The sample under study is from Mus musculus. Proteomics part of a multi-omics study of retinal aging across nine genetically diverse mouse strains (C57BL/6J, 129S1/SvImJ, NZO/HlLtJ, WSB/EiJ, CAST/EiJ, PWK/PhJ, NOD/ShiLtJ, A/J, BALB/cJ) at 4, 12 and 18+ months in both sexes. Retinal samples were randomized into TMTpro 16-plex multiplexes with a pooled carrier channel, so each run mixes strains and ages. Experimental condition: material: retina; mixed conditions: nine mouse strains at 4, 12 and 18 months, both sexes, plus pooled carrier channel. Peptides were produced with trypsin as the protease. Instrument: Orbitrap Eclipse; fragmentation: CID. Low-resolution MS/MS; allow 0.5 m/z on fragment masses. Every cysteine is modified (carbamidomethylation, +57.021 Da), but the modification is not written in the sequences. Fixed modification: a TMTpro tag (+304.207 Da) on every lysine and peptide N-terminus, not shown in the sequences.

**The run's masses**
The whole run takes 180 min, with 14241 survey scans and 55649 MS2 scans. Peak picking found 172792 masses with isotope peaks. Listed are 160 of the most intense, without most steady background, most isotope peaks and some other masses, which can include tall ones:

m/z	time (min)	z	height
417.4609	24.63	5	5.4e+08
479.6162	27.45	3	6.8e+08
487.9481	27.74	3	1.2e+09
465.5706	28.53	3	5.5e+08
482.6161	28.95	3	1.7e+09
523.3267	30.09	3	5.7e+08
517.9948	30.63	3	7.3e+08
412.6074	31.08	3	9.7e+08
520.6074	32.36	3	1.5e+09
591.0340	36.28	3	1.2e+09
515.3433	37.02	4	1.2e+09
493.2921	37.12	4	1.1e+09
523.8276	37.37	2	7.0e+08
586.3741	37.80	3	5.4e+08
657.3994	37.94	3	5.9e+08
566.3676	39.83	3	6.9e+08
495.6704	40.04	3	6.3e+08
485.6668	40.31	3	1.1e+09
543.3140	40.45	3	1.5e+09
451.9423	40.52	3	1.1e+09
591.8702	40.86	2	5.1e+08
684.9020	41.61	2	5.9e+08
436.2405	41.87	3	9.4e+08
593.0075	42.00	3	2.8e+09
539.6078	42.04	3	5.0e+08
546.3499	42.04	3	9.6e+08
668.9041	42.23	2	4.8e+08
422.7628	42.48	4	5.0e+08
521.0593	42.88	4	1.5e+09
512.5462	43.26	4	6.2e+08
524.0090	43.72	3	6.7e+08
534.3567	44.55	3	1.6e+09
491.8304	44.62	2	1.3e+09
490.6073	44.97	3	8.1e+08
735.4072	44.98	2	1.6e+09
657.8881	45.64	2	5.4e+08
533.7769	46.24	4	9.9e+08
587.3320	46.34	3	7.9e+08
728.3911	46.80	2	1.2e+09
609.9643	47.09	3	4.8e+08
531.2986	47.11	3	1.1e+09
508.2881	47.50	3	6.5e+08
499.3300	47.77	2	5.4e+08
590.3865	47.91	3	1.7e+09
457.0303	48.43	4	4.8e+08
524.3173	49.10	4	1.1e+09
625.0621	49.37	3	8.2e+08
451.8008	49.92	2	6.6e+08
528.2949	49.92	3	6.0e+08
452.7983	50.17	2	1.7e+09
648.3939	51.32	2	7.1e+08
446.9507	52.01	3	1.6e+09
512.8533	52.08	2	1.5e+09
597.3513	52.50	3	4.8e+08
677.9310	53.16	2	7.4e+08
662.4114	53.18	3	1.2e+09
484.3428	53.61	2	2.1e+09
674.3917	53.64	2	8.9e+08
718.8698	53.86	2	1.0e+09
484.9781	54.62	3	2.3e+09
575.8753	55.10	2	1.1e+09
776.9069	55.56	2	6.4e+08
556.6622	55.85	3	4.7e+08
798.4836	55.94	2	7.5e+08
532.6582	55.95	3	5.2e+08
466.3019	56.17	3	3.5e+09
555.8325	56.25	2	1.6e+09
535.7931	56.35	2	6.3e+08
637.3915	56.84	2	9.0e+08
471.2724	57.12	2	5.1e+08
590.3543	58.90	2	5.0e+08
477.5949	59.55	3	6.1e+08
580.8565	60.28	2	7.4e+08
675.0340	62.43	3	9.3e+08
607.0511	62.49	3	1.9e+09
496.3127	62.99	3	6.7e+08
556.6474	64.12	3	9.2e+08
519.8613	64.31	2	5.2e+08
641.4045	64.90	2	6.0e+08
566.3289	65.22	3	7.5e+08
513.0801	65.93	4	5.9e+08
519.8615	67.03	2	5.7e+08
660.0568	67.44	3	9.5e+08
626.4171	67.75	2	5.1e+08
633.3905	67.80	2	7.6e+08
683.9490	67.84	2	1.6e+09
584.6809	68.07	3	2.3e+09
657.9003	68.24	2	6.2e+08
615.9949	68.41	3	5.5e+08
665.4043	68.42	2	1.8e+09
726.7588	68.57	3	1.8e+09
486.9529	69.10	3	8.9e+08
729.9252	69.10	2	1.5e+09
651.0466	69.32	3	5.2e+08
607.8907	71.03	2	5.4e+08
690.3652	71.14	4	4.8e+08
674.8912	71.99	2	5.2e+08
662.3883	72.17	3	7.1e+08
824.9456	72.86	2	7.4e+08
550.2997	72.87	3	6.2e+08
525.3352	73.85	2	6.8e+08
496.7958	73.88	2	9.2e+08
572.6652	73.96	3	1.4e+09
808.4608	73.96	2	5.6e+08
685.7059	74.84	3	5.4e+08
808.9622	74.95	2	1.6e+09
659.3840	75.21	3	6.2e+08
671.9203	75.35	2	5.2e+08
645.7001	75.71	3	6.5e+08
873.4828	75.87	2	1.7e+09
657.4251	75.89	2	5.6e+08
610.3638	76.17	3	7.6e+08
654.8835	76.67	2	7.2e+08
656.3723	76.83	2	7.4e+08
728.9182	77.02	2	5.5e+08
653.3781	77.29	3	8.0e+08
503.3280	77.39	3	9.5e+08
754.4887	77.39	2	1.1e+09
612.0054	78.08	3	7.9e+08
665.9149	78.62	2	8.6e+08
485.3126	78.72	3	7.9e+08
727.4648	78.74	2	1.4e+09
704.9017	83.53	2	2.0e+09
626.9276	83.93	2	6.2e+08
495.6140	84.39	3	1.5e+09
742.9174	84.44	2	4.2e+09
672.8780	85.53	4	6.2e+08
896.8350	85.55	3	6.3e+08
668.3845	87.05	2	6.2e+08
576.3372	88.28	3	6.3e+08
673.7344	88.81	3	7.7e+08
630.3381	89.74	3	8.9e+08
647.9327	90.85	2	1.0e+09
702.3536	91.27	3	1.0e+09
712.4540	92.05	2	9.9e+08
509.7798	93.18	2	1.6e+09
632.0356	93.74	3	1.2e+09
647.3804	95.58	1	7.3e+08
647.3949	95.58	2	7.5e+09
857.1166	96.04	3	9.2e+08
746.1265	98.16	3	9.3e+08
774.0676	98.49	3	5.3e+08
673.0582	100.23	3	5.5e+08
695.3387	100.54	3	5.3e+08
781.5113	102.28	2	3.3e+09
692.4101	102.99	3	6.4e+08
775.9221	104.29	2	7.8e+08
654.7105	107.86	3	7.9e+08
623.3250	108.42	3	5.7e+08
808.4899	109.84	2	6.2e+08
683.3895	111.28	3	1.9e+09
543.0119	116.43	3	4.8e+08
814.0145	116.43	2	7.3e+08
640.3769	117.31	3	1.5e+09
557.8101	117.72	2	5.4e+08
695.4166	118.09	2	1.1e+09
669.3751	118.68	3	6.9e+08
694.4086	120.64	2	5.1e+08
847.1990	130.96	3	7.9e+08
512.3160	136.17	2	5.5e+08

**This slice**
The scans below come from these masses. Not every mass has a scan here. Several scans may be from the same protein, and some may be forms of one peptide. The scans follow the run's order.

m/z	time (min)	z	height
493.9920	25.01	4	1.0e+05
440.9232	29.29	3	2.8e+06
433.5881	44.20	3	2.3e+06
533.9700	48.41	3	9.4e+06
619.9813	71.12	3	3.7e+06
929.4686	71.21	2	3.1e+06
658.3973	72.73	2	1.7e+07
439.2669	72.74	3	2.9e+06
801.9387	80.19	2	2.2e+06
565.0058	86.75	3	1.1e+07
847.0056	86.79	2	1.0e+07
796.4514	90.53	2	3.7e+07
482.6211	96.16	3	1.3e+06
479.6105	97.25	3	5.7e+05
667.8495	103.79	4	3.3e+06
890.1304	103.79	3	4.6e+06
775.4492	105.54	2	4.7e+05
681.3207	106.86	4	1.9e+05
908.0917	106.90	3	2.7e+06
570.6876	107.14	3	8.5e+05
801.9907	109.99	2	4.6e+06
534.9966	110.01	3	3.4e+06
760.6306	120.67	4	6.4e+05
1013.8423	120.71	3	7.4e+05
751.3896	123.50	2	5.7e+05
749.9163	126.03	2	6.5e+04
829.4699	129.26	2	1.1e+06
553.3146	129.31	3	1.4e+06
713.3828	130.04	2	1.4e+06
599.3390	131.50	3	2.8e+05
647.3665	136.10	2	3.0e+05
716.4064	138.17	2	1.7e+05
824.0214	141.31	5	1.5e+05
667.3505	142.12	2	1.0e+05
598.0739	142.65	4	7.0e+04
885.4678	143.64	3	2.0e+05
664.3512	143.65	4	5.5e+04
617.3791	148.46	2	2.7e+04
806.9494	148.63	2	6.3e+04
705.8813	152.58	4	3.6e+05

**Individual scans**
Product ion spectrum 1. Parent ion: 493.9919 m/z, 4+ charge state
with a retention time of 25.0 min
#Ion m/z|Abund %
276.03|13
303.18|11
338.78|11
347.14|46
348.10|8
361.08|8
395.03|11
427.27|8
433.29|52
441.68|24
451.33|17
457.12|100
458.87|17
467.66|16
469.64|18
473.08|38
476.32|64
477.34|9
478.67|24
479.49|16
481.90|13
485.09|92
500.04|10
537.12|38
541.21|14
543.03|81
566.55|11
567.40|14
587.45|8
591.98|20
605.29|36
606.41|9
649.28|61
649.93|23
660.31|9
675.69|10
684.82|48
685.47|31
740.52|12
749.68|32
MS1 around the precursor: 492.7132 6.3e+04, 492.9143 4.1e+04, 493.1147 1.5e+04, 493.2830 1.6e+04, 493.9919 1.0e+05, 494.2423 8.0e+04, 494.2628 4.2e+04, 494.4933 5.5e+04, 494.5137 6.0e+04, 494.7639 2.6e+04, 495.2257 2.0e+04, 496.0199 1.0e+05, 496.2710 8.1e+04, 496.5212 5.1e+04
Peak assignments: 276.03 -> y2, 347.14 -> y3, 476.32 -> y4, 605.29 -> y5, 303.18 -> y5++, 338.78 -> y6++, 591.98 -> b7++, 395.03 -> b7+++, 649.28 -> b8++, 684.82 -> b9++, 457.12 -> b9+++, 749.68 -> b10++, 543.03 -> b11+++, 587.45 -> y5-H2O, 740.52 -> b10-H2O++, 433.29 -> a1, 541.21 -> b6++ or b2-NH3, 477.34 -> y4 isotope, 606.41 -> y5 isotope
Top candidate: RPHCPETDAEEATR (prob. 0.99)
Protein: General transcription factor 3C polypeptide 1 (Gtf3c1, Q8K284)

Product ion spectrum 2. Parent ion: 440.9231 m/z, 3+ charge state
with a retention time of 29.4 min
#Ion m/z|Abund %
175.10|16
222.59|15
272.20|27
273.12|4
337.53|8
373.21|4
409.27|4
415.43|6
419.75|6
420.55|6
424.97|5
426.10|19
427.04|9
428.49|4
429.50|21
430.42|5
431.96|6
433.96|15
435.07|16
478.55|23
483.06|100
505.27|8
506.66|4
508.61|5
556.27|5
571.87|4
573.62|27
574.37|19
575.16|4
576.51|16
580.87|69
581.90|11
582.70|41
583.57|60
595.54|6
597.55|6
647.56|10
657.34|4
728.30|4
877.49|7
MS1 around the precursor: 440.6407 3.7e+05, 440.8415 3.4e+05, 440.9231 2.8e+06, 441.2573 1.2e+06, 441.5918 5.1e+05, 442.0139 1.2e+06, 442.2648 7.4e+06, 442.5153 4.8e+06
Peak assignments: 175.10 -> y1, 222.59 -> y3++, 373.21 -> y6++, 505.27 -> b2, 576.51 -> b3, 647.56 -> b4, 877.49 -> b6, 573.62 -> y4 or b8++, 435.07 -> parent-H2O+++
Top candidate: EAAATEIRR (prob. 0.99)
Protein: Isoform 2 of C-terminal-binding protein 2 (Ctbp2, P56546-2) (or a close relative)

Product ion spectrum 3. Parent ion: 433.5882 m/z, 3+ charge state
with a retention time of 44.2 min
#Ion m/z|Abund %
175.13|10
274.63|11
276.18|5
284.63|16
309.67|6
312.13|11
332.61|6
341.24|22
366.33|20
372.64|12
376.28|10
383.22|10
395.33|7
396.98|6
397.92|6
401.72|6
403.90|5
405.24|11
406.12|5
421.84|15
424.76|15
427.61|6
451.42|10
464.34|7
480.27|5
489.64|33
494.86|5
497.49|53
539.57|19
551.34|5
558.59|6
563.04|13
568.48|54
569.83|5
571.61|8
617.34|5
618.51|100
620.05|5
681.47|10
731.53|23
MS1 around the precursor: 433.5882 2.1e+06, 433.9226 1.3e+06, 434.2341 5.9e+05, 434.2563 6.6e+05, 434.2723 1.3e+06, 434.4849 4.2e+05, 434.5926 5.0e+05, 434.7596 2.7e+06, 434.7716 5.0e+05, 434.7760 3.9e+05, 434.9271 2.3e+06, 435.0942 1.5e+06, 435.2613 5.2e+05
Peak assignments: 175.13 -> y1, 497.49 -> y5, 568.48 -> y6, 284.63 -> y6++, 681.47 -> y7, 341.24 -> y7++, 618.51 -> b3, 731.53 -> b4, 563.04 -> b9++, 551.34 -> y6-NH3, 376.28 -> a1
Top candidate: VVDIAAGHGR (prob. 0.99)
Protein: Methylase (P70344)

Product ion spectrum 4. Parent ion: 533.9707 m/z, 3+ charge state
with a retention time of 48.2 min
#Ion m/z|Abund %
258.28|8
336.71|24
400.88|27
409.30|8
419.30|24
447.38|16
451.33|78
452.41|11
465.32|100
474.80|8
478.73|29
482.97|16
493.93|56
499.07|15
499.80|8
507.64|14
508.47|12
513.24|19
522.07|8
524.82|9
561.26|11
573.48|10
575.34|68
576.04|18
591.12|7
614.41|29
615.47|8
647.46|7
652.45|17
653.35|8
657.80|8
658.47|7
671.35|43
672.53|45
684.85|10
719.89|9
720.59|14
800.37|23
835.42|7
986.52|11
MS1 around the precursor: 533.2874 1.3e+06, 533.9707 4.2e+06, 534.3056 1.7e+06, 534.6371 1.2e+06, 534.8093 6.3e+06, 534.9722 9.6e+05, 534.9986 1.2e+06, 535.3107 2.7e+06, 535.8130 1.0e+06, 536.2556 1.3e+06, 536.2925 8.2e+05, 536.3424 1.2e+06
Peak assignments: 451.33 -> y1, 614.41 -> y2, 671.35 -> y3, 591.12 -> y8++, 419.30 -> b1, 573.48 -> b3, 672.53 -> b4, 336.71 -> b4++, 986.52 -> b7, 493.93 -> b7++, 575.34 -> b8++, 400.88 -> y4++ or b5++, 800.37 -> y4 or b5, 452.41 -> y1 isotope, 615.47 -> y2 isotope
Top candidate: NPGVQEGYK (prob. 0.99)
Protein: Bifunctional phosphoribosylaminoimidazole carboxylase/phosphoribosylaminoimidazole succinocarboxamide synthetase (Paics, Q9DCL9)

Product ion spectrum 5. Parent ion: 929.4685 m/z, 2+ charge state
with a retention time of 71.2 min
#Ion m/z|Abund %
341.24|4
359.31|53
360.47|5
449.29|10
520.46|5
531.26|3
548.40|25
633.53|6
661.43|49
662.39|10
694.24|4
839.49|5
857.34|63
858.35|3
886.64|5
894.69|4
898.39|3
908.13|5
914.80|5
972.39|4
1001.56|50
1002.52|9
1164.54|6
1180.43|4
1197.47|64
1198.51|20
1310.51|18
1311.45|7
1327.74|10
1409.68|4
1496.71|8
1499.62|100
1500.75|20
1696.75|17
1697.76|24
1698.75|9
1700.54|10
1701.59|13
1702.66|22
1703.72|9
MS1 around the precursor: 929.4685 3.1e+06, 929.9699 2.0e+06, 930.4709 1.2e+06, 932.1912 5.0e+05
Peak assignments: 359.31 -> y3, 531.26 -> y5, 694.24 -> y6, 857.34 -> y7, 972.39 -> y8, 1197.47 -> y10, 1310.51 -> y11, 1409.68 -> y12, 1496.71 -> y13, 449.29 -> b2, 548.40 -> b3, 661.43 -> b4, 886.64 -> b6, 1001.56 -> b7, 1164.54 -> b8, 1327.74 -> b9, 1499.62 -> b11, 341.24 -> y3-H2O, 839.49 -> y7-H2O, 1180.43 -> y10-NH3, 520.46 -> a3, 633.53 -> a4, 360.47 -> y3 isotope, 662.39 -> b4 isotope, 858.35 -> y7 isotope, 1002.52 -> b7 isotope, 1198.51 -> y10 isotope, 1311.45 -> y11 isotope, 1500.75 -> b11 isotope
Top candidate: GSVLPQDYYGDPSR (prob. 0.99)
Protein: Isoform 2 of C-terminal-binding protein 2 (Ctbp2, P56546-2) (or a close relative)

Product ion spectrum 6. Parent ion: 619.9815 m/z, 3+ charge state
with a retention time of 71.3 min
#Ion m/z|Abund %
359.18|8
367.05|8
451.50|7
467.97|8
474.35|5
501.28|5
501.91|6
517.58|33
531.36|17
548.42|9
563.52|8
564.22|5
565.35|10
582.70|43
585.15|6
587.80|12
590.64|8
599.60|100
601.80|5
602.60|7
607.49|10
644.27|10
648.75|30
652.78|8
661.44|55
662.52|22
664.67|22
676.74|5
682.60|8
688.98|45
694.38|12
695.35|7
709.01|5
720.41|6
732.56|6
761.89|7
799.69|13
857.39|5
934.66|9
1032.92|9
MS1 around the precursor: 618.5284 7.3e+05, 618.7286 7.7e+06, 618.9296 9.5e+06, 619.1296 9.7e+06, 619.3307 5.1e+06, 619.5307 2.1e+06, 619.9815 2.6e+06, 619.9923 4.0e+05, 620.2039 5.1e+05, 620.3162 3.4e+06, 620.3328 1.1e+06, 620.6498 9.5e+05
The same neutral mass as scan 5, at another charge and at about the same time. Recurring here: that scan's b3, b4, y3, y5, y6 and y7.
Peak assignments: 359.18 -> y3, 474.35 -> y4, 531.36 -> y5, 694.38 -> y6, 857.39 -> y7, 599.60 -> y10++, 548.42 -> b3, 661.44 -> b4, 501.28 -> b7++, 582.70 -> b8++, 664.67 -> b9++, 662.52 -> b4 isotope
Top candidate: GSVLPQDYYGDPSR (prob. 0.99)
Protein: Isoform 2 of C-terminal-binding protein 2 (Ctbp2, P56546-2) (or a close relative)

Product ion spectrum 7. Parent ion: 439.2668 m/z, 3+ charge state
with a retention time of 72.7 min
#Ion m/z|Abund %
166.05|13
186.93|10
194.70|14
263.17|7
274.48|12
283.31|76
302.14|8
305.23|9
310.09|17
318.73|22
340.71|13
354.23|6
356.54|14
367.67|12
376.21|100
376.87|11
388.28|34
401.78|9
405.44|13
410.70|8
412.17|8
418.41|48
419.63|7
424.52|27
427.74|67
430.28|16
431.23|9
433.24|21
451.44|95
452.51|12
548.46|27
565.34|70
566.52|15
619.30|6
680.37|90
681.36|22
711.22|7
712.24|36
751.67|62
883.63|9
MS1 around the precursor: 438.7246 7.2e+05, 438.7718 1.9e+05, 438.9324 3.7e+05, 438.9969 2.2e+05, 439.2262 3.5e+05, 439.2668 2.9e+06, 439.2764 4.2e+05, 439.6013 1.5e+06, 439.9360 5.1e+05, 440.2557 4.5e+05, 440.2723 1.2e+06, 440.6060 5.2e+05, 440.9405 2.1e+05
Peak assignments: 451.44 -> y1, 680.37 -> y4, 340.71 -> y4++, 751.67 -> y5, 418.41 -> b1, 565.34 -> b2, 424.52 -> b6-H2O++, 376.21 -> y5++ or b5++, 452.51 -> y1 isotope, 681.36 -> y4 isotope
Top candidate: IFAGGDK (prob. 0.98)
Protein: Neuronal growth regulator 1 (Negr1, Q80Z24)

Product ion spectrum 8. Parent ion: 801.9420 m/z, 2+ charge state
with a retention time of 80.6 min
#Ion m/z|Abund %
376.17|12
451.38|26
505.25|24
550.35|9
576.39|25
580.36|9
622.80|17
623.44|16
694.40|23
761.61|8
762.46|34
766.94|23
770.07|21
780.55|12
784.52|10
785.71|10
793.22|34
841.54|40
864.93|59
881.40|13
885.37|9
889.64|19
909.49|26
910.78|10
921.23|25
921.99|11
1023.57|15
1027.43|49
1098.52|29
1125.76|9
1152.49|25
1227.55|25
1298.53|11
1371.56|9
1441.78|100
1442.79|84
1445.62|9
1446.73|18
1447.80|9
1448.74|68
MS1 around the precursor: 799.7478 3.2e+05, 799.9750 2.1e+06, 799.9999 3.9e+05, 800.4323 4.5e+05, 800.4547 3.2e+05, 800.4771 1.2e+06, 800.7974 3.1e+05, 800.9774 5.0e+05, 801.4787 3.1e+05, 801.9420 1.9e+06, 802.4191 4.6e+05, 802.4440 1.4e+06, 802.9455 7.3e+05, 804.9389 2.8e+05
Peak assignments: 451.38 -> y1, 580.36 -> y2, 694.40 -> y3, 841.54 -> y4, 1027.43 -> y5, 1098.52 -> y6, 1227.55 -> y7, 376.17 -> b1, 505.25 -> b2, 576.39 -> b3, 762.46 -> b4, 909.49 -> b5, 1023.57 -> b6, 1152.49 -> b7, 793.22 -> parent-H2O++
Top candidate: AEAWFNEK (prob. 0.99)
Protein: Keratin, type I cytoskeletal 10 (KRT10, P13645, Homo sapiens) (or a close relative), a common contaminant

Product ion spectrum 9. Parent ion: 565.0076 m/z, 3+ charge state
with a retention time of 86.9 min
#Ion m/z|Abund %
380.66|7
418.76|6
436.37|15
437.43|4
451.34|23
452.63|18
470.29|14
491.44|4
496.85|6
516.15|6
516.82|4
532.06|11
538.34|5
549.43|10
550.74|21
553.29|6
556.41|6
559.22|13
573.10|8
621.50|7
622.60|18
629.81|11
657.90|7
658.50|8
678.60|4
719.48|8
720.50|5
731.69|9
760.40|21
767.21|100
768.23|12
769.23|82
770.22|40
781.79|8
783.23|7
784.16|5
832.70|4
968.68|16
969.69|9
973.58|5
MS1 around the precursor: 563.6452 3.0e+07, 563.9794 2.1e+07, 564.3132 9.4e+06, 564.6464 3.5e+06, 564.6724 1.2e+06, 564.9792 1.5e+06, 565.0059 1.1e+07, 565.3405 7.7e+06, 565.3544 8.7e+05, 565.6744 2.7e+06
Peak assignments: 436.37 -> y4, 549.43 -> y5, 719.48 -> y7, 832.70 -> y8, 532.06 -> y10++, 573.10 -> b8++, 657.90 -> b10++, 731.69 -> b11++, 556.41 -> b2-H2O, 760.40 -> b4 or b12++, 559.22 -> parent-H2O+++, 437.43 -> y4 isotope
Top candidate: IRGETLGLIGFGR (prob. 0.99)
Protein: Isoform 2 of C-terminal-binding protein 2 (Ctbp2, P56546-2) (or a close relative)

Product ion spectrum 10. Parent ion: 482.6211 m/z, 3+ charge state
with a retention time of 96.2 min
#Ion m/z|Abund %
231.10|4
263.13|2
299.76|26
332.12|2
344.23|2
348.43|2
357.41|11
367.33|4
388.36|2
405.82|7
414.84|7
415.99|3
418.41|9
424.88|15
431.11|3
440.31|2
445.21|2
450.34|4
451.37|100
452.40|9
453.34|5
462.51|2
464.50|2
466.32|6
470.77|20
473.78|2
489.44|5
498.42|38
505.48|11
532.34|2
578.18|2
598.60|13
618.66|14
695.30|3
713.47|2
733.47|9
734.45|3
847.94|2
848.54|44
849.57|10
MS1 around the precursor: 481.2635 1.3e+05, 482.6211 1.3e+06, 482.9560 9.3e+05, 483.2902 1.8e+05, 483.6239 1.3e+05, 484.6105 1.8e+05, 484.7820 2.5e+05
Peak assignments: 451.37 -> y1, 598.60 -> y2, 299.76 -> y2++, 713.47 -> y3, 357.41 -> y3++, 414.84 -> y4++, 418.41 -> b1, 505.48 -> b2, 618.66 -> b3, 733.47 -> b4, 367.33 -> b4++, 848.54 -> b5, 424.88 -> b5++, 498.42 -> b6++, 405.82 -> y4-H2O++, 462.51 -> y5-H2O++, 489.44 -> b6-H2O++, 452.40 -> y1 isotope, 734.45 -> b4 isotope, 849.57 -> b5 isotope
Top candidate: LSLDDFK (prob. 0.99)
Protein: Thioredoxin-dependent peroxide reductase, mitochondrial (Prdx3, P20108)

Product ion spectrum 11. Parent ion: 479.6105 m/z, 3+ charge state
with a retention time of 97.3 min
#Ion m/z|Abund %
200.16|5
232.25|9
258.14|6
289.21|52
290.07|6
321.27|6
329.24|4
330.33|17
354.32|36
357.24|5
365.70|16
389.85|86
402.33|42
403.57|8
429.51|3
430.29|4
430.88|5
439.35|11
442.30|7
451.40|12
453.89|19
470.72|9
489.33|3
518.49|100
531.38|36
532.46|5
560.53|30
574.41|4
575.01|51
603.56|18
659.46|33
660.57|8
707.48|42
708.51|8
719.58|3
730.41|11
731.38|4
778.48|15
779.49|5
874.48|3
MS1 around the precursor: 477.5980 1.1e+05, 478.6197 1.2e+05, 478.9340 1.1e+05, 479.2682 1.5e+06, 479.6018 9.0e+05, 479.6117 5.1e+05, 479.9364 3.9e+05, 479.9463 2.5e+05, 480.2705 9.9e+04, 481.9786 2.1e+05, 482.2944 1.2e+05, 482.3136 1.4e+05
Peak assignments: 232.25 -> y2, 289.21 -> y3, 402.33 -> y4, 531.38 -> y5, 659.46 -> y6, 330.33 -> y6++, 730.41 -> y7, 365.70 -> y7++, 439.35 -> y8++, 489.33 -> b2, 560.53 -> b3, 707.48 -> b4, 354.32 -> b4++, 778.48 -> b5, 389.85 -> b5++, 453.89 -> b6++, 518.49 -> b7++, 575.01 -> b8++, 603.56 -> b9++, 321.27 -> y6-H2O++, 430.29 -> y8-H2O++, 660.57 -> y6 isotope, 708.51 -> b4 isotope, 731.38 -> y7 isotope, 779.49 -> b5 isotope
Top candidate: LAAFAQELGGR (prob. 0.99)
Protein: Vacuolar protein sorting-associated protein 51 homolog (Vps51, Q3UVL4)

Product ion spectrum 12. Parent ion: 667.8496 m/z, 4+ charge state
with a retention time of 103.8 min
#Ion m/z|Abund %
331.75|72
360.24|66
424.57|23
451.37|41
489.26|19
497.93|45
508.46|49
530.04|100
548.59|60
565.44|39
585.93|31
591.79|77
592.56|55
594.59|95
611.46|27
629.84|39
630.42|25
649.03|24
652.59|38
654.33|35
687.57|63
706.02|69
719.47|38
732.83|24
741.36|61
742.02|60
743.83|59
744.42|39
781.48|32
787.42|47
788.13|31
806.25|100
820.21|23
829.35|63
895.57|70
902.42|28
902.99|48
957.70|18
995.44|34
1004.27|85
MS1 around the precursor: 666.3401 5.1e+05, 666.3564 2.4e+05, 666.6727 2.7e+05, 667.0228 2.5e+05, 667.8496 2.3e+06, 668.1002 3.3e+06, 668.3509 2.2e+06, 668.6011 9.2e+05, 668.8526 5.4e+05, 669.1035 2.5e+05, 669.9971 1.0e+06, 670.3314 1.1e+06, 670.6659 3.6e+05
Peak assignments: 451.37 -> y1, 508.46 -> y2, 565.44 -> y3, 719.47 -> y5, 424.57 -> y6++, 591.79 -> y9++, 706.02 -> y11++, 741.36 -> y12++, 806.25 -> y13++, 489.26 -> b2, 652.59 -> b3, 781.48 -> b4, 895.57 -> b5, 687.57 -> b9++, 743.83 -> b10++, 787.42 -> b11++, 1004.27 -> b15++, 902.42 -> b13-H2O++
Top candidate: LAYENYEADLSTFQGPGGK (prob. 0.99)
Protein: Isoform 2 of C-terminal-binding protein 2 (Ctbp2, P56546-2)

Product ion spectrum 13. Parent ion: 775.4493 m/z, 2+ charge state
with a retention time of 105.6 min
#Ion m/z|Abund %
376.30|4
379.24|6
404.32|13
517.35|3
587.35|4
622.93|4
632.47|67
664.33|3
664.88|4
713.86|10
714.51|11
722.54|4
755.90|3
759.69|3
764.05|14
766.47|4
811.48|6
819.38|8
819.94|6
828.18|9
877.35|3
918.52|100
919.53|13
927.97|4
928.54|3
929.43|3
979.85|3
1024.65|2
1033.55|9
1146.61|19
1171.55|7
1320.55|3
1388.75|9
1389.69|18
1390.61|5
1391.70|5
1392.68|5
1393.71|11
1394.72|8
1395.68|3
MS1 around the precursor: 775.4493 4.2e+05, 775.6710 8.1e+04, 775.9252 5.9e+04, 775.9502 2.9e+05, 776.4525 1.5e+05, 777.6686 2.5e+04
Peak assignments: 379.24 -> y3, 722.54 -> y6, 918.52 -> y8, 1033.55 -> y9, 1146.61 -> y10, 404.32 -> b1, 517.35 -> b2, 632.47 -> b3, 811.48 -> b5-NH3, 1024.65 -> b7-H2O, 376.30 -> a1, 766.47 -> parent-H2O++, 919.53 -> y8 isotope
Top candidate: VLDPVTLEGFR (prob. 0.99)
Protein: Brain-enriched guanylate kinase-associated (Begain, A0A1B0GT88)

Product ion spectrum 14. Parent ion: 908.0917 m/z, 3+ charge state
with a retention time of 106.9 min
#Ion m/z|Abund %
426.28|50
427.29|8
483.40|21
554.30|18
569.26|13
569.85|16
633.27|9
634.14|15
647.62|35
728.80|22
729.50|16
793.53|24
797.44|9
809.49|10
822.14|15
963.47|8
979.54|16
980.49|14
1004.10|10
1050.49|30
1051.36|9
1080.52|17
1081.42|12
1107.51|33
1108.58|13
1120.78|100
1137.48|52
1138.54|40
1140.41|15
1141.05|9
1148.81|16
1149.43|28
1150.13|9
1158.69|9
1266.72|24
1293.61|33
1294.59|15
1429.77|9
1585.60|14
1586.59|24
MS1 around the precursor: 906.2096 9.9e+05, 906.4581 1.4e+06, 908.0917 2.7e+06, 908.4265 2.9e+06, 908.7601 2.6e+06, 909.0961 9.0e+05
Peak assignments: 426.28 -> y4, 483.40 -> y5, 554.30 -> y6, 797.44 -> y8, 1080.52 -> y10, 1137.48 -> y11, 569.26 -> y11++, 1266.72 -> y12, 634.14 -> y12++, 1429.77 -> y13, 979.54 -> b6, 1050.49 -> b7, 1107.51 -> b8, 1293.61 -> b9, 728.80 -> b10++, 1585.60 -> b11, 822.14 -> b12++, 963.47 -> b14++, 1120.78 -> b17++, 1149.43 -> b18++, 793.53 -> b11++ or b4, 427.29 -> y4 isotope, 1051.36 -> b7 isotope, 1081.42 -> y10 isotope, 1108.58 -> b8 isotope, 1138.54 -> y11 isotope, 1294.59 -> b9 isotope
Top candidate: SQSWDAAGWYEGPWENAGPPGR (prob. 0.99)
Protein: Isoform 2 of C-terminal-binding protein 2 (Ctbp2, P56546-2) (or a close relative)

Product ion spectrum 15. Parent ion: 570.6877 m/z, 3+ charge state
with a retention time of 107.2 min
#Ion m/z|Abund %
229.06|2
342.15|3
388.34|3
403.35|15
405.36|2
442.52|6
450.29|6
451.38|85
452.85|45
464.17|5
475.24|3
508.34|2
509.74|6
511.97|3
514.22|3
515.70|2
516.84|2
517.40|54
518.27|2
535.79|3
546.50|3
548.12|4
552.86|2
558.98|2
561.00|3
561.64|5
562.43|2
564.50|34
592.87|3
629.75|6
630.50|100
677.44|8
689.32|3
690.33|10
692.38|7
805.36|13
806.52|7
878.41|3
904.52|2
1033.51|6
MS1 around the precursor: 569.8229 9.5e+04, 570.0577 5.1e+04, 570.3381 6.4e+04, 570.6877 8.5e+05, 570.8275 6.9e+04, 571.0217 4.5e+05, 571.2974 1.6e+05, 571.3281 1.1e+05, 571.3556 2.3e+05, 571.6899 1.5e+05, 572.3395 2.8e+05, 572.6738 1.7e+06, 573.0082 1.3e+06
Peak assignments: 451.38 -> y1, 564.50 -> y2, 677.44 -> y3, 509.74 -> y6++, 692.38 -> b4, 805.36 -> b5, 403.35 -> b5++, 904.52 -> b6, 452.85 -> b6++, 1033.51 -> b7, 517.40 -> b7++, 630.50 -> b9++
Top candidate: ACGVIVELIK (prob. 0.99)
Protein: RuvB-like 1 (Ruvbl1, P60122)

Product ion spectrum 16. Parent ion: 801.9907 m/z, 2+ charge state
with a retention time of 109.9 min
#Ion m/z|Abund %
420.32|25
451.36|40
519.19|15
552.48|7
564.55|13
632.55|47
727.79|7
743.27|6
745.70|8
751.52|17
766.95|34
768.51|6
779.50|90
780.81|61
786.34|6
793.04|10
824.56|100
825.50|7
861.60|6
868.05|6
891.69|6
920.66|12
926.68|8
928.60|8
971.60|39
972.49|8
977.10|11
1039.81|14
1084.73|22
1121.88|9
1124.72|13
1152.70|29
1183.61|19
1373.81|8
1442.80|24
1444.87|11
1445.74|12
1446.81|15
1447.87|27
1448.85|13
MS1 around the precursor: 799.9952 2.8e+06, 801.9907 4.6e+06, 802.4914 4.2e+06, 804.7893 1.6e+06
Peak assignments: 451.36 -> y1, 564.55 -> y2, 824.56 -> y4, 971.60 -> y5, 1084.73 -> y6, 420.32 -> b1, 632.55 -> b3, 779.50 -> b4, 1152.70 -> b7, 751.52 -> a4, 1124.72 -> a7, 793.04 -> parent-H2O++, 825.50 -> y4 isotope, 972.49 -> y5 isotope
Top candidate: DVLFPYIK (prob. 0.99)
Protein: Enolase-phosphatase E1 (Enoph1, Q8BGB7)

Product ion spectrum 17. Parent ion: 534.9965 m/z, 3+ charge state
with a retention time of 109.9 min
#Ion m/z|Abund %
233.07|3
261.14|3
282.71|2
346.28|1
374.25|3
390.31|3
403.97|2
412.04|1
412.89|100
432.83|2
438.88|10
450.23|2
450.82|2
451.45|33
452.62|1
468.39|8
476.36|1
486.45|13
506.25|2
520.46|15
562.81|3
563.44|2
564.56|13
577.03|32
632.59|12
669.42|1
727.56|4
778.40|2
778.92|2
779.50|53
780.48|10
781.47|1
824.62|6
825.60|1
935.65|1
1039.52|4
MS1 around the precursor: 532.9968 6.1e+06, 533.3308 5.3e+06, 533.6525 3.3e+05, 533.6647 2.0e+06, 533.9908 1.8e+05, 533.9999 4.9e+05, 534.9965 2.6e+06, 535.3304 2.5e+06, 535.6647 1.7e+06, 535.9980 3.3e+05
The same neutral mass as scan 16, at another charge and at about the same time. Shared peaks include scan 16's b3, b4, y1, y2 and y4.
Peak assignments: 451.45 -> y1, 564.56 -> y2, 727.56 -> y3, 824.62 -> y4, 412.89 -> y4++, 486.45 -> y5++, 632.59 -> b3, 779.50 -> b4, 390.31 -> b4++, 438.88 -> b5++, 1039.52 -> b6, 520.46 -> b6++, 577.03 -> b7++, 452.62 -> y1 isotope, 780.48 -> b4 isotope, 825.60 -> y4 isotope
Top candidate: DVLFPYIK (prob. 0.99)
Protein: Enolase-phosphatase E1 (Enoph1, Q8BGB7)

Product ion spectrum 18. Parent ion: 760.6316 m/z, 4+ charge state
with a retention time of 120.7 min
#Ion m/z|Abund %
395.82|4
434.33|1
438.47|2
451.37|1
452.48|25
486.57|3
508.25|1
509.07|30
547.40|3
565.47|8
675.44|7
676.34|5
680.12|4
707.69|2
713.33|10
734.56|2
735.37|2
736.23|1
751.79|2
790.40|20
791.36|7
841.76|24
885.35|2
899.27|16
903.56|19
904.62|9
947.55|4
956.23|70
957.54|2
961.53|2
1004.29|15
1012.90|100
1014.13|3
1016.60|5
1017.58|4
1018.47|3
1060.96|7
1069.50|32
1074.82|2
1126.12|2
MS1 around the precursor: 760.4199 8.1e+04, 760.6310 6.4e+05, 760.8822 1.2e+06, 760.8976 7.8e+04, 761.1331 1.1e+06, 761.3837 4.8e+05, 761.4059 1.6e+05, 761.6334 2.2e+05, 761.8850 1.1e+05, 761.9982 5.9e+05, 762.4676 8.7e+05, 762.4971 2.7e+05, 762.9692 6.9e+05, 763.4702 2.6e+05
Peak assignments: 841.76 -> y13++, 899.27 -> y14++, 956.23 -> y15++, 1012.90 -> y16++, 675.44 -> y16+++, 1069.50 -> y17++, 713.33 -> y17+++, 547.40 -> b2, 790.40 -> b4, 903.56 -> b5, 452.48 -> b5++, 1016.60 -> b6, 509.07 -> b6++, 565.47 -> b7++, 1004.29 -> y16-NH3++, 791.36 -> b4 isotope, 904.62 -> b5 isotope
Top candidate: EIENLILNDPDFQHEDYNFLTR (prob. 0.90)
Protein: Peroxisomal acyl-coenzyme A oxidase 1 (Acox1, Q9R0H0)

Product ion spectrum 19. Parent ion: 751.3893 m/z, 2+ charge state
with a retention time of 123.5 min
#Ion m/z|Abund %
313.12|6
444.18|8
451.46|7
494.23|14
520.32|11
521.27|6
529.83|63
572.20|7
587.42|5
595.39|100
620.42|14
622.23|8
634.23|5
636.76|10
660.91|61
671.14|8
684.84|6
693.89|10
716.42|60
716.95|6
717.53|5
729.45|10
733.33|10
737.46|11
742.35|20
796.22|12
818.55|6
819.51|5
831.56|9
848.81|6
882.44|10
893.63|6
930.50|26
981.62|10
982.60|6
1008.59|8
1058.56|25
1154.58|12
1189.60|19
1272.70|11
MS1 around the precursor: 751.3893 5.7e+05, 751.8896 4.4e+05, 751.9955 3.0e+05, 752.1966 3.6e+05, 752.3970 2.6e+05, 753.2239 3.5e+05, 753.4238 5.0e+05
Peak assignments: 313.12 -> y2, 444.18 -> y3, 572.20 -> y5, 671.14 -> y6, 831.56 -> b5, 930.50 -> b6, 1058.56 -> b8, 1189.60 -> b9
Top candidate: VLNEAVGAMMY (prob. 0.99)
Protein: Isoform 2 of C-terminal-binding protein 2 (Ctbp2, P56546-2) (or a close relative)

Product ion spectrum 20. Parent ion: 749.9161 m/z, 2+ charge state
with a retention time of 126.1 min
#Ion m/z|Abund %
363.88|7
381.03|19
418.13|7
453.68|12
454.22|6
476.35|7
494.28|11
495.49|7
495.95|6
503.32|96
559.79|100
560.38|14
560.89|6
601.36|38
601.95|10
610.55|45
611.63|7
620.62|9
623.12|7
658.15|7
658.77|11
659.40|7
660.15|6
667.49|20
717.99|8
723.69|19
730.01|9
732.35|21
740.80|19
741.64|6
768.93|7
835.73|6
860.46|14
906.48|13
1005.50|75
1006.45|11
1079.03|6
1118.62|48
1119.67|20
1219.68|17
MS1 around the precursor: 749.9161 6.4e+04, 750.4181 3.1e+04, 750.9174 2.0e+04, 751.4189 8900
Peak assignments: 381.03 -> y3, 494.28 -> y4, 418.13 -> b1, 906.48 -> b6, 1005.50 -> b7, 1118.62 -> b8, 1219.68 -> b9, 476.35 -> y4-H2O, 740.80 -> parent-H2O++, 1006.45 -> b7 isotope, 1119.67 -> b8 isotope
Top candidate: LATNMAVITNF (prob. 0.99)
Protein: Vacuolar protein sorting-associated protein 51 homolog (Vps51, Q3UVL4)

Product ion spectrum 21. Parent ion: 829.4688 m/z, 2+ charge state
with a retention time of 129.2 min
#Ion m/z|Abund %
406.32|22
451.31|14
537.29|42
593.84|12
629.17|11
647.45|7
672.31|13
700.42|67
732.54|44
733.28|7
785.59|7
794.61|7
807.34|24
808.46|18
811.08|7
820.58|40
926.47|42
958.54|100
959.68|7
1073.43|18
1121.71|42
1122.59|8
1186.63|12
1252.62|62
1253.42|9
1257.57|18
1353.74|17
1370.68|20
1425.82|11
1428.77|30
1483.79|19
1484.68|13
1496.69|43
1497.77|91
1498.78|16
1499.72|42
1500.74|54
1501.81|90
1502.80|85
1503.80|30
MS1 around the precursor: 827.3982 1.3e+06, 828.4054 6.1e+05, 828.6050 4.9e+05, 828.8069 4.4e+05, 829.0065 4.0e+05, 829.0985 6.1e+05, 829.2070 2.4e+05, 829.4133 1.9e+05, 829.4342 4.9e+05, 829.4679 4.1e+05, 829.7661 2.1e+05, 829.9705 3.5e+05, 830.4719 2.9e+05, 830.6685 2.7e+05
Peak assignments: 732.54 -> y6, 958.54 -> y8, 1121.71 -> y9, 1252.62 -> y10, 406.32 -> b1, 537.29 -> b2, 700.42 -> b3, 926.47 -> b5, 1073.43 -> b6, 1186.63 -> b7, 1257.57 -> b8, 1370.68 -> b9, 1483.79 -> b10, 672.31 -> a3, 820.58 -> parent-H2O++, 959.68 -> y8 isotope, 1122.59 -> y9 isotope, 1253.42 -> y10 isotope, 1484.68 -> b10 isotope
Top candidate: TMYPEFLALLR (prob. 0.99)
Protein: Isoform 2 of C-terminal-binding protein 2 (Ctbp2, P56546-2)

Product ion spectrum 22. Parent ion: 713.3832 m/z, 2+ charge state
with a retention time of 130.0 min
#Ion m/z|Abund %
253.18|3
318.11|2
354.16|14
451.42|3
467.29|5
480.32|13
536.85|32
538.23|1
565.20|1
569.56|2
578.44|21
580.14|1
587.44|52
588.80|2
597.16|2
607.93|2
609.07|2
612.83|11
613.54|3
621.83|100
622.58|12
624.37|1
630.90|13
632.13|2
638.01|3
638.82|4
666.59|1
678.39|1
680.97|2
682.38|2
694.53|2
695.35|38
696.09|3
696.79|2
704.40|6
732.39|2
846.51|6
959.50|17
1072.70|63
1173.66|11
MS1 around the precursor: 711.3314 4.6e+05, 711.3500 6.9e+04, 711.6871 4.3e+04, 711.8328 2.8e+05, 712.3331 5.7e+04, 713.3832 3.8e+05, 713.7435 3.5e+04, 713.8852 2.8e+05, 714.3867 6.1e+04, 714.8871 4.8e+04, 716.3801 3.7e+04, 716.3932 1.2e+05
Peak assignments: 253.18 -> y2, 354.16 -> y3, 467.29 -> y4, 569.56 -> b2, 732.39 -> b3, 846.51 -> b4, 959.50 -> b5, 1072.70 -> b6, 1173.66 -> b7
Top candidate: TYYNLITSF (prob. 0.99)
Protein: Enolase-phosphatase E1 (Enoph1, Q8BGB7)

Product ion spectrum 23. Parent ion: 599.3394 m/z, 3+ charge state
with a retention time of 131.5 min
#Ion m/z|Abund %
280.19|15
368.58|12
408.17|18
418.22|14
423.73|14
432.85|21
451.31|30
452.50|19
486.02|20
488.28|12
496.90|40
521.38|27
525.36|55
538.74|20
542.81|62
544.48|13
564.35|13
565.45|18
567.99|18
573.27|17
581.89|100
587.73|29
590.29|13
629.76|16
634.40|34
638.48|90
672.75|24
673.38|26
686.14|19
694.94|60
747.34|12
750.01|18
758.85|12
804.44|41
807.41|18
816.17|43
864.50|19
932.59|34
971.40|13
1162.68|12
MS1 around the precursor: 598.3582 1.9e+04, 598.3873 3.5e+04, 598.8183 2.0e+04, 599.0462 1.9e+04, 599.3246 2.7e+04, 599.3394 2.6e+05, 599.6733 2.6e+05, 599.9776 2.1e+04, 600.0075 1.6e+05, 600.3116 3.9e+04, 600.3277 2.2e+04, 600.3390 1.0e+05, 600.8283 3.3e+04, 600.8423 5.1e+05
Peak assignments: 280.19 -> y2, 408.17 -> y3, 521.38 -> y4, 634.40 -> y5, 747.34 -> y6, 804.44 -> y7, 932.59 -> y8, 418.22 -> b1, 565.45 -> b2, 864.50 -> b5, 432.85 -> b5++, 496.90 -> b6++, 525.36 -> b7++, 1162.68 -> b8, 581.89 -> b8++, 638.48 -> b9++, 694.94 -> b10++, 758.85 -> b11++, 816.17 -> b12++, 686.14 -> b10-H2O++, 750.01 -> b11-H2O++
Top candidate: LFNGQQGIIIQNF (prob. 0.99)
Protein: Neuronal growth regulator 1 (Negr1, Q80Z24)

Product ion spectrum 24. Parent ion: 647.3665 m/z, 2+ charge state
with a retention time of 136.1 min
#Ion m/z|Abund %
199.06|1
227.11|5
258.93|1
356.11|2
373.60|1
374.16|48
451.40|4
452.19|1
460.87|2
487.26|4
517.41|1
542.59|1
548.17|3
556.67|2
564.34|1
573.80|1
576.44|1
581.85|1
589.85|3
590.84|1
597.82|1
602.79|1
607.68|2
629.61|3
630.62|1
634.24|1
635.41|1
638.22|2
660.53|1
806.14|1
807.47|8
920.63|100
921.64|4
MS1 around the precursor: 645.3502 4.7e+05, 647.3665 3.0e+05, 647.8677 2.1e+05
Peak assignments: 374.16 -> y3, 487.26 -> y4, 807.47 -> b4, 920.63 -> b5, 356.11 -> y3-H2O, 638.22 -> parent-H2O++, 921.64 -> b5 isotope
Top candidate: LELFLPEE (prob. 0.75)
Protein: Ubiquitin-conjugating enzyme E2 N (Ube2n, P61089), if the peptide is right

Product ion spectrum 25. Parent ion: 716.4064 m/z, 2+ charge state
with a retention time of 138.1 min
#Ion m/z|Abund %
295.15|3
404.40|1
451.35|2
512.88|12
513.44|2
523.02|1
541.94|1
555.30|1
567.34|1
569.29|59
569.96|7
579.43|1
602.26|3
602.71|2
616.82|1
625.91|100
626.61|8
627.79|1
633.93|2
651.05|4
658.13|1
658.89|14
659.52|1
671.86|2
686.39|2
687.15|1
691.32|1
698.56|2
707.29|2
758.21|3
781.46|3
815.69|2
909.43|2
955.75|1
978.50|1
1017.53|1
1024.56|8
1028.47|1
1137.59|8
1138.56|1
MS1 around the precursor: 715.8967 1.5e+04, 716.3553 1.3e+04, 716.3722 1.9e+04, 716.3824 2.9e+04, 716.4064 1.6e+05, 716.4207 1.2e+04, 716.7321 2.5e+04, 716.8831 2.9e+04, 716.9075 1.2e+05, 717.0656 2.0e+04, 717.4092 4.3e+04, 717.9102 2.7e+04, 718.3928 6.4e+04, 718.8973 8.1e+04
Peak assignments: 295.15 -> y2, 781.46 -> b4, 1024.56 -> b6, 1137.59 -> b7, 1138.56 -> b7 isotope
Top candidate: VYTLQDLLY (prob. 0.90)
Protein: Isoform 2 of C-terminal-binding protein 2 (Ctbp2, P56546-2) (or a close relative)

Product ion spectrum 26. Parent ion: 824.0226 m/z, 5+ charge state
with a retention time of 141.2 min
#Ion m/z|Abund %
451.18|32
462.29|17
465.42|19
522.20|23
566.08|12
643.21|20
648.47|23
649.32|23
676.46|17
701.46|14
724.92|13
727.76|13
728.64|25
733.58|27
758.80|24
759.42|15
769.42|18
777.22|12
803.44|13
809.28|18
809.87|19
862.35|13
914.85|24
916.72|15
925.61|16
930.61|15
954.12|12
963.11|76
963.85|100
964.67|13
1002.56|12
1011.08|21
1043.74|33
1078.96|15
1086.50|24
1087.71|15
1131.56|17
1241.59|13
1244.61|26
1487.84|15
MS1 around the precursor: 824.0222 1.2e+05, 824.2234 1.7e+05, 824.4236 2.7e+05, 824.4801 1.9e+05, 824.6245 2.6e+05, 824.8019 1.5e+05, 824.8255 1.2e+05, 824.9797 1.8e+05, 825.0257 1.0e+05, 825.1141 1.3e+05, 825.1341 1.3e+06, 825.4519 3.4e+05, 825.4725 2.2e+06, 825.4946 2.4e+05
Peak assignments: 462.29 -> y4, 648.47 -> y5, 862.35 -> y7, 914.85 -> y16++, 963.11 -> y17++, 1086.50 -> y19++, 676.46 -> b4, 733.58 -> b5, 916.72 -> b16++, 1241.59 -> y22++ or b22-H2O++
Top candidate: SNGLGPVLSGNTAYPVISCPPITPDWGAQDVWSSLR (prob. 0.90)
Protein: Bifunctional phosphoribosylaminoimidazole carboxylase/phosphoribosylaminoimidazole succinocarboxamide synthetase (Paics, Q9DCL9)

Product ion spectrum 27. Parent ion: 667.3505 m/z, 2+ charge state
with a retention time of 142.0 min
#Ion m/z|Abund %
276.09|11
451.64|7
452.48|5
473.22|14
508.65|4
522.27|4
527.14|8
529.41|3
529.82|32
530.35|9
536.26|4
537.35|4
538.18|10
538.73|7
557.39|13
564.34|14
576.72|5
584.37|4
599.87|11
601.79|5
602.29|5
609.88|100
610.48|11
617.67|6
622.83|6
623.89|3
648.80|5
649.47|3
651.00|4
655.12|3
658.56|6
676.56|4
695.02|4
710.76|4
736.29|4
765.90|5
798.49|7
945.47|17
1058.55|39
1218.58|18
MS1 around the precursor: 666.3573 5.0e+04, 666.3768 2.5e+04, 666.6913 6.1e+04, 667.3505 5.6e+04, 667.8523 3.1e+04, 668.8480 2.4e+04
Peak assignments: 276.09 -> y2, 536.26 -> y4, 798.49 -> b4, 945.47 -> b5, 1058.55 -> b6, 1218.58 -> b7, 658.56 -> parent-H2O++
Top candidate: FAQFFLCP (prob. 0.99)
Protein: Insulin-degrading enzyme (Ide, Q9JHR7)

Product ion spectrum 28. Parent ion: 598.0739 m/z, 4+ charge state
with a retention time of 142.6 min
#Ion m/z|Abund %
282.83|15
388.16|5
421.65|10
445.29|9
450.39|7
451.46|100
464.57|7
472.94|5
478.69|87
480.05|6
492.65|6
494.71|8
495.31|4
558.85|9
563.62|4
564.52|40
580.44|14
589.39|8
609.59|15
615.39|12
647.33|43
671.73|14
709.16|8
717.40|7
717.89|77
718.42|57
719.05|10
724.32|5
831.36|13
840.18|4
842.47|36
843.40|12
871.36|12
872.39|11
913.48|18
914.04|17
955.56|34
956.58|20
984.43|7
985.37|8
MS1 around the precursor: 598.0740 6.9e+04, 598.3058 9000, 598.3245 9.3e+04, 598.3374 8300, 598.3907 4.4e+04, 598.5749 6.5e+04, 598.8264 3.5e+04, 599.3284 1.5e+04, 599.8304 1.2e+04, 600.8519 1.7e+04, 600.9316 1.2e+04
Peak assignments: 451.46 -> y1, 564.52 -> y2, 282.83 -> y2++, 717.89 -> y10++, 580.44 -> b3, 842.47 -> b5, 955.56 -> b6, 840.18 -> b13++, 913.48 -> b14++, 709.16 -> y10-H2O++, 843.40 -> b5 isotope, 956.58 -> b6 isotope
Top candidate: GFAFDIPGFYDSGFLK (prob. 0.90)
Protein: Ribosyldihydronicotinamide dehydrogenase [quinone] (Nqo2, Q9JI75)

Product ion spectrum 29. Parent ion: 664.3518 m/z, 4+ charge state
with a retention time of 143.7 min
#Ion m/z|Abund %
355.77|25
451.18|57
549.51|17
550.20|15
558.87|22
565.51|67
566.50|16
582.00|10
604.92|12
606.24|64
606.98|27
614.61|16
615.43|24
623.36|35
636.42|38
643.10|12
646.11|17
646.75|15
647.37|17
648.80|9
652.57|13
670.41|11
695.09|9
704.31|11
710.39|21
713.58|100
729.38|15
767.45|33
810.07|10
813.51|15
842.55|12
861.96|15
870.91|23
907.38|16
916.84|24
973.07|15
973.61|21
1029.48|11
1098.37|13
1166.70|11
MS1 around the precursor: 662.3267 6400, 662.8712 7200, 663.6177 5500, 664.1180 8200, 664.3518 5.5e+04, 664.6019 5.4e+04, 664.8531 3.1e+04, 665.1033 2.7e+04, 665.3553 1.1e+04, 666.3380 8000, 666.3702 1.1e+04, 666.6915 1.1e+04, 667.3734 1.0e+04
Peak assignments: 451.18 -> y1, 623.36 -> y3, 710.39 -> y4, 355.77 -> y4++, 713.58 -> y11++, 813.51 -> y13++, 870.91 -> y14++, 767.45 -> b4, 1029.48 -> b6, 615.43 -> b8++, 973.07 -> b15++, 861.96 -> y14-H2O++, 636.42 -> b3-H2O
Top candidate: YDAIFDSLSPVDGFLSGDK (prob. 0.90)
Protein: Epidermal growth factor receptor substrate 15 (Eps15, P42567)

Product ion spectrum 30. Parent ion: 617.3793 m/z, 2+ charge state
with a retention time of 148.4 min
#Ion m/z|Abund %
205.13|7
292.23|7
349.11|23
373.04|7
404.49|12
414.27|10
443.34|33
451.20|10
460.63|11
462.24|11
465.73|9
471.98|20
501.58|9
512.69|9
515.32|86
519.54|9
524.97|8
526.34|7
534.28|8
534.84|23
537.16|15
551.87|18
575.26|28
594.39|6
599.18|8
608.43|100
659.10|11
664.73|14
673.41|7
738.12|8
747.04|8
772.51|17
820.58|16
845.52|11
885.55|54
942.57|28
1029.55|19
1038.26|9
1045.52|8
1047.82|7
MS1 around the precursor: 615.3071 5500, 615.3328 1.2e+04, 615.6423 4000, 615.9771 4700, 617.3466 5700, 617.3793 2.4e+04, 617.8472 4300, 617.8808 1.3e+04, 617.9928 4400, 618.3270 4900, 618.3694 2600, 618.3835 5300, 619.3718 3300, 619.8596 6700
Peak assignments: 205.13 -> y1, 292.23 -> y2, 349.11 -> y3, 462.24 -> y4, 575.26 -> y5, 772.51 -> b5, 885.55 -> b6, 942.57 -> b7, 1029.55 -> b8, 608.43 -> parent-H2O++
Top candidate: VVGVLLGSW (prob. 0.99)
Protein: 26S proteasome non-ATPase regulatory subunit 7 (Psmd7, P26516)

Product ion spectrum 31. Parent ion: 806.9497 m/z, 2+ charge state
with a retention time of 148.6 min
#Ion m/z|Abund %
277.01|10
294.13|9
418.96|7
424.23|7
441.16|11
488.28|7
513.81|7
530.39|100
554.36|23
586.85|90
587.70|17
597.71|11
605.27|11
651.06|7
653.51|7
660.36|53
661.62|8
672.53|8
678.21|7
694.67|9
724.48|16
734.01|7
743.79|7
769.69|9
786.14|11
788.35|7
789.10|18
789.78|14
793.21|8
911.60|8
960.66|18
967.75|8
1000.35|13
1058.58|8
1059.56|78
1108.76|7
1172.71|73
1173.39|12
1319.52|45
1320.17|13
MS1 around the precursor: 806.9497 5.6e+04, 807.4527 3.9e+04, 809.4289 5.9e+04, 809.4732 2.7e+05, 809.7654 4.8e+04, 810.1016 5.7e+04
Peak assignments: 294.13 -> y2, 441.16 -> y3, 554.36 -> y4, 653.51 -> y5, 661.62 -> b3, 960.66 -> b6, 1059.56 -> b7, 1172.71 -> b8, 1319.52 -> b9, 277.01 -> y2-NH3, 424.23 -> y3-NH3
Top candidate: VQEADLVIFQF (prob. 0.99)
Protein: Ribosyldihydronicotinamide dehydrogenase [quinone] (Nqo2, Q9JI75)

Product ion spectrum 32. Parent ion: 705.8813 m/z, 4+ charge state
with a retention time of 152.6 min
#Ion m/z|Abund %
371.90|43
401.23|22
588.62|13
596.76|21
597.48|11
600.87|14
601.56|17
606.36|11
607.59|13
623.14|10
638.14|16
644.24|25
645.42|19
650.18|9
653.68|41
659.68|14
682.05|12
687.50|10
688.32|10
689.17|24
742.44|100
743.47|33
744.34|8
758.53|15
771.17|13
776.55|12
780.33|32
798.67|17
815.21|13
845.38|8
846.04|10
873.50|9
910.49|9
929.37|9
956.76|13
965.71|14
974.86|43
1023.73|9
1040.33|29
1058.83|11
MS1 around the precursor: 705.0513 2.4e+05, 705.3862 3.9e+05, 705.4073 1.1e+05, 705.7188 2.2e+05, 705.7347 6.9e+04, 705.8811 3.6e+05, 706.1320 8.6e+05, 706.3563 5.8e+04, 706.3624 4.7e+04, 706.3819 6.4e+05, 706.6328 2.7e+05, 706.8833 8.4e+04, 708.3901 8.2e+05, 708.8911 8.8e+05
Peak assignments: 401.23 -> y3, 742.44 -> y6, 371.90 -> y6++, 873.50 -> y7, 623.14 -> y10++, 815.21 -> y14++, 929.37 -> y16++, 1058.83 -> y19++, 606.36 -> b3, 776.55 -> b5, 653.68 -> b10++, 689.17 -> b11++, 910.49 -> b15++, 974.86 -> b16++, 1040.33 -> b17++, 687.50 -> b4-H2O, 780.33 -> b13-H2O++, 965.71 -> b16-H2O++, 758.53 -> y13++ or b5-H2O, 743.47 -> y6 isotope
Top candidate: LSTVASTDILATVLEEMPPFPER (prob. 0.99)
Protein: AP-2 complex subunit alpha-2 (Ap2a2, P17427)

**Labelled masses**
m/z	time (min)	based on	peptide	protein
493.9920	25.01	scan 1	RPHCPETDAEEATR	Gtf3c1
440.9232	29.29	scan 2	EAAATEIRR	Ctbp2 (or a close relative)
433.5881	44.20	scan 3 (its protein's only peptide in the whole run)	VVDIAAGHGR	Methylase (P70344) (rests on one peptide)
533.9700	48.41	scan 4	NPGVQEGYK	Paics
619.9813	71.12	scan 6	GSVLPQDYYGDPSR	Ctbp2 (or a close relative)
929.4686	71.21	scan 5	GSVLPQDYYGDPSR	Ctbp2 (or a close relative)
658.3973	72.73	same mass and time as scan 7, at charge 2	IFAGGDK	Negr1
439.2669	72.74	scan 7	IFAGGDK	Negr1
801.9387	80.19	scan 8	AEAWFNEK	KRT10 of Homo sapiens (or a close relative), a contaminant
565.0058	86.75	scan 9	IRGETLGLIGFGR	Ctbp2 (or a close relative)
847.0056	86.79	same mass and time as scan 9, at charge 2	IRGETLGLIGFGR	Ctbp2 (or a close relative)
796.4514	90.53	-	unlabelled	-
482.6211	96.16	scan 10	LSLDDFK	Prdx3
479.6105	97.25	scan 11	LAAFAQELGGR	Vps51
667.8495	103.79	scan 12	LAYENYEADLSTFQGPGGK	Ctbp2
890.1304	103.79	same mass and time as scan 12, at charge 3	LAYENYEADLSTFQGPGGK	Ctbp2
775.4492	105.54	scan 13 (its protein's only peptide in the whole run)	VLDPVTLEGFR	Begain (rests on one peptide)
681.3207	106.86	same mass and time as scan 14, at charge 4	SQSWDAAGWYEGPWENAGPPGR	Ctbp2 (or a close relative)
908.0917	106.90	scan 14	SQSWDAAGWYEGPWENAGPPGR	Ctbp2 (or a close relative)
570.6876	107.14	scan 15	ACGVIVELIK	Ruvbl1
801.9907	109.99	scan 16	DVLFPYIK	Enoph1
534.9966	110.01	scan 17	DVLFPYIK	Enoph1
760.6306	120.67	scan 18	EIENLILNDPDFQHEDYNFLTR	Acox1
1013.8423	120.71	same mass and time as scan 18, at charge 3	EIENLILNDPDFQHEDYNFLTR	Acox1
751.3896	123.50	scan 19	VLNEAVGAMMY	Ctbp2 (or a close relative)
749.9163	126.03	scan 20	LATNMAVITNF	Vps51
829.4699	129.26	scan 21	TMYPEFLALLR	Ctbp2
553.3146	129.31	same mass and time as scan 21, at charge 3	TMYPEFLALLR	Ctbp2
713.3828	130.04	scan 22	TYYNLITSF	Enoph1
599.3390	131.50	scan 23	LFNGQQGIIIQNF	Negr1
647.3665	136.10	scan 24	LELFLPEE (uncertain)	Ube2n, if the peptide is right
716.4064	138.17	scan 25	VYTLQDLLY	Ctbp2 (or a close relative)
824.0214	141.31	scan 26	SNGLGPVLSGNTAYPVISCPPITPDWGAQDVWSSLR	Paics
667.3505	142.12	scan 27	FAQFFLCP	Ide
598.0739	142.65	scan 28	GFAFDIPGFYDSGFLK	Nqo2
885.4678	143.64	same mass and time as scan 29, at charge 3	YDAIFDSLSPVDGFLSGDK	Eps15
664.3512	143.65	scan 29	YDAIFDSLSPVDGFLSGDK	Eps15
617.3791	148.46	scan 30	VVGVLLGSW	Psmd7
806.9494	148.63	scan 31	VQEADLVIFQF	Nqo2
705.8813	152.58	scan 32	LSTVASTDILATVLEEMPPFPER	Ap2a2

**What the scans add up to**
- Scans 2, 5, 6, 9, 12, 14, 19, 21 and 25: 8 peptides of Isoform 2 of C-terminal-binding protein 2 (Ctbp2, P56546-2). These scans cover residues 13-34, 95-108, 262-280, 282-292, 615-625, 721-733, 769-777 and 878-886 of its 988 residues. 6 of the peptides could also come from a close relative.
- Scans 4 and 26: 2 peptides of Bifunctional phosphoribosylaminoimidazole carboxylase/phosphoribosylaminoimidazole succinocarboxamide synthetase (Paics, Q9DCL9). These scans cover residues 112-120 and 332-367 of its 425 residues.
- Scans 7 and 23: 2 peptides of Neuronal growth regulator 1 (Negr1, Q80Z24). These scans cover residues 72-78 and 258-270 of its 348 residues.
- Scans 11 and 20: 2 peptides of Vacuolar protein sorting-associated protein 51 homolog (Vps51, Q3UVL4). These scans cover residues 139-149 and 337-347 of its 782 residues.
- Scans 16, 17 and 22: 2 peptides of Enolase-phosphatase E1 (Enoph1, Q8BGB7). These scans cover residues 29-36 and 241-249 of its 257 residues.
- Scans 28 and 31: 2 peptides of Ribosyldihydronicotinamide dehydrogenase [quinone] (Nqo2, Q9JI75). These scans cover residues 92-102 and 124-139 of its 231 residues.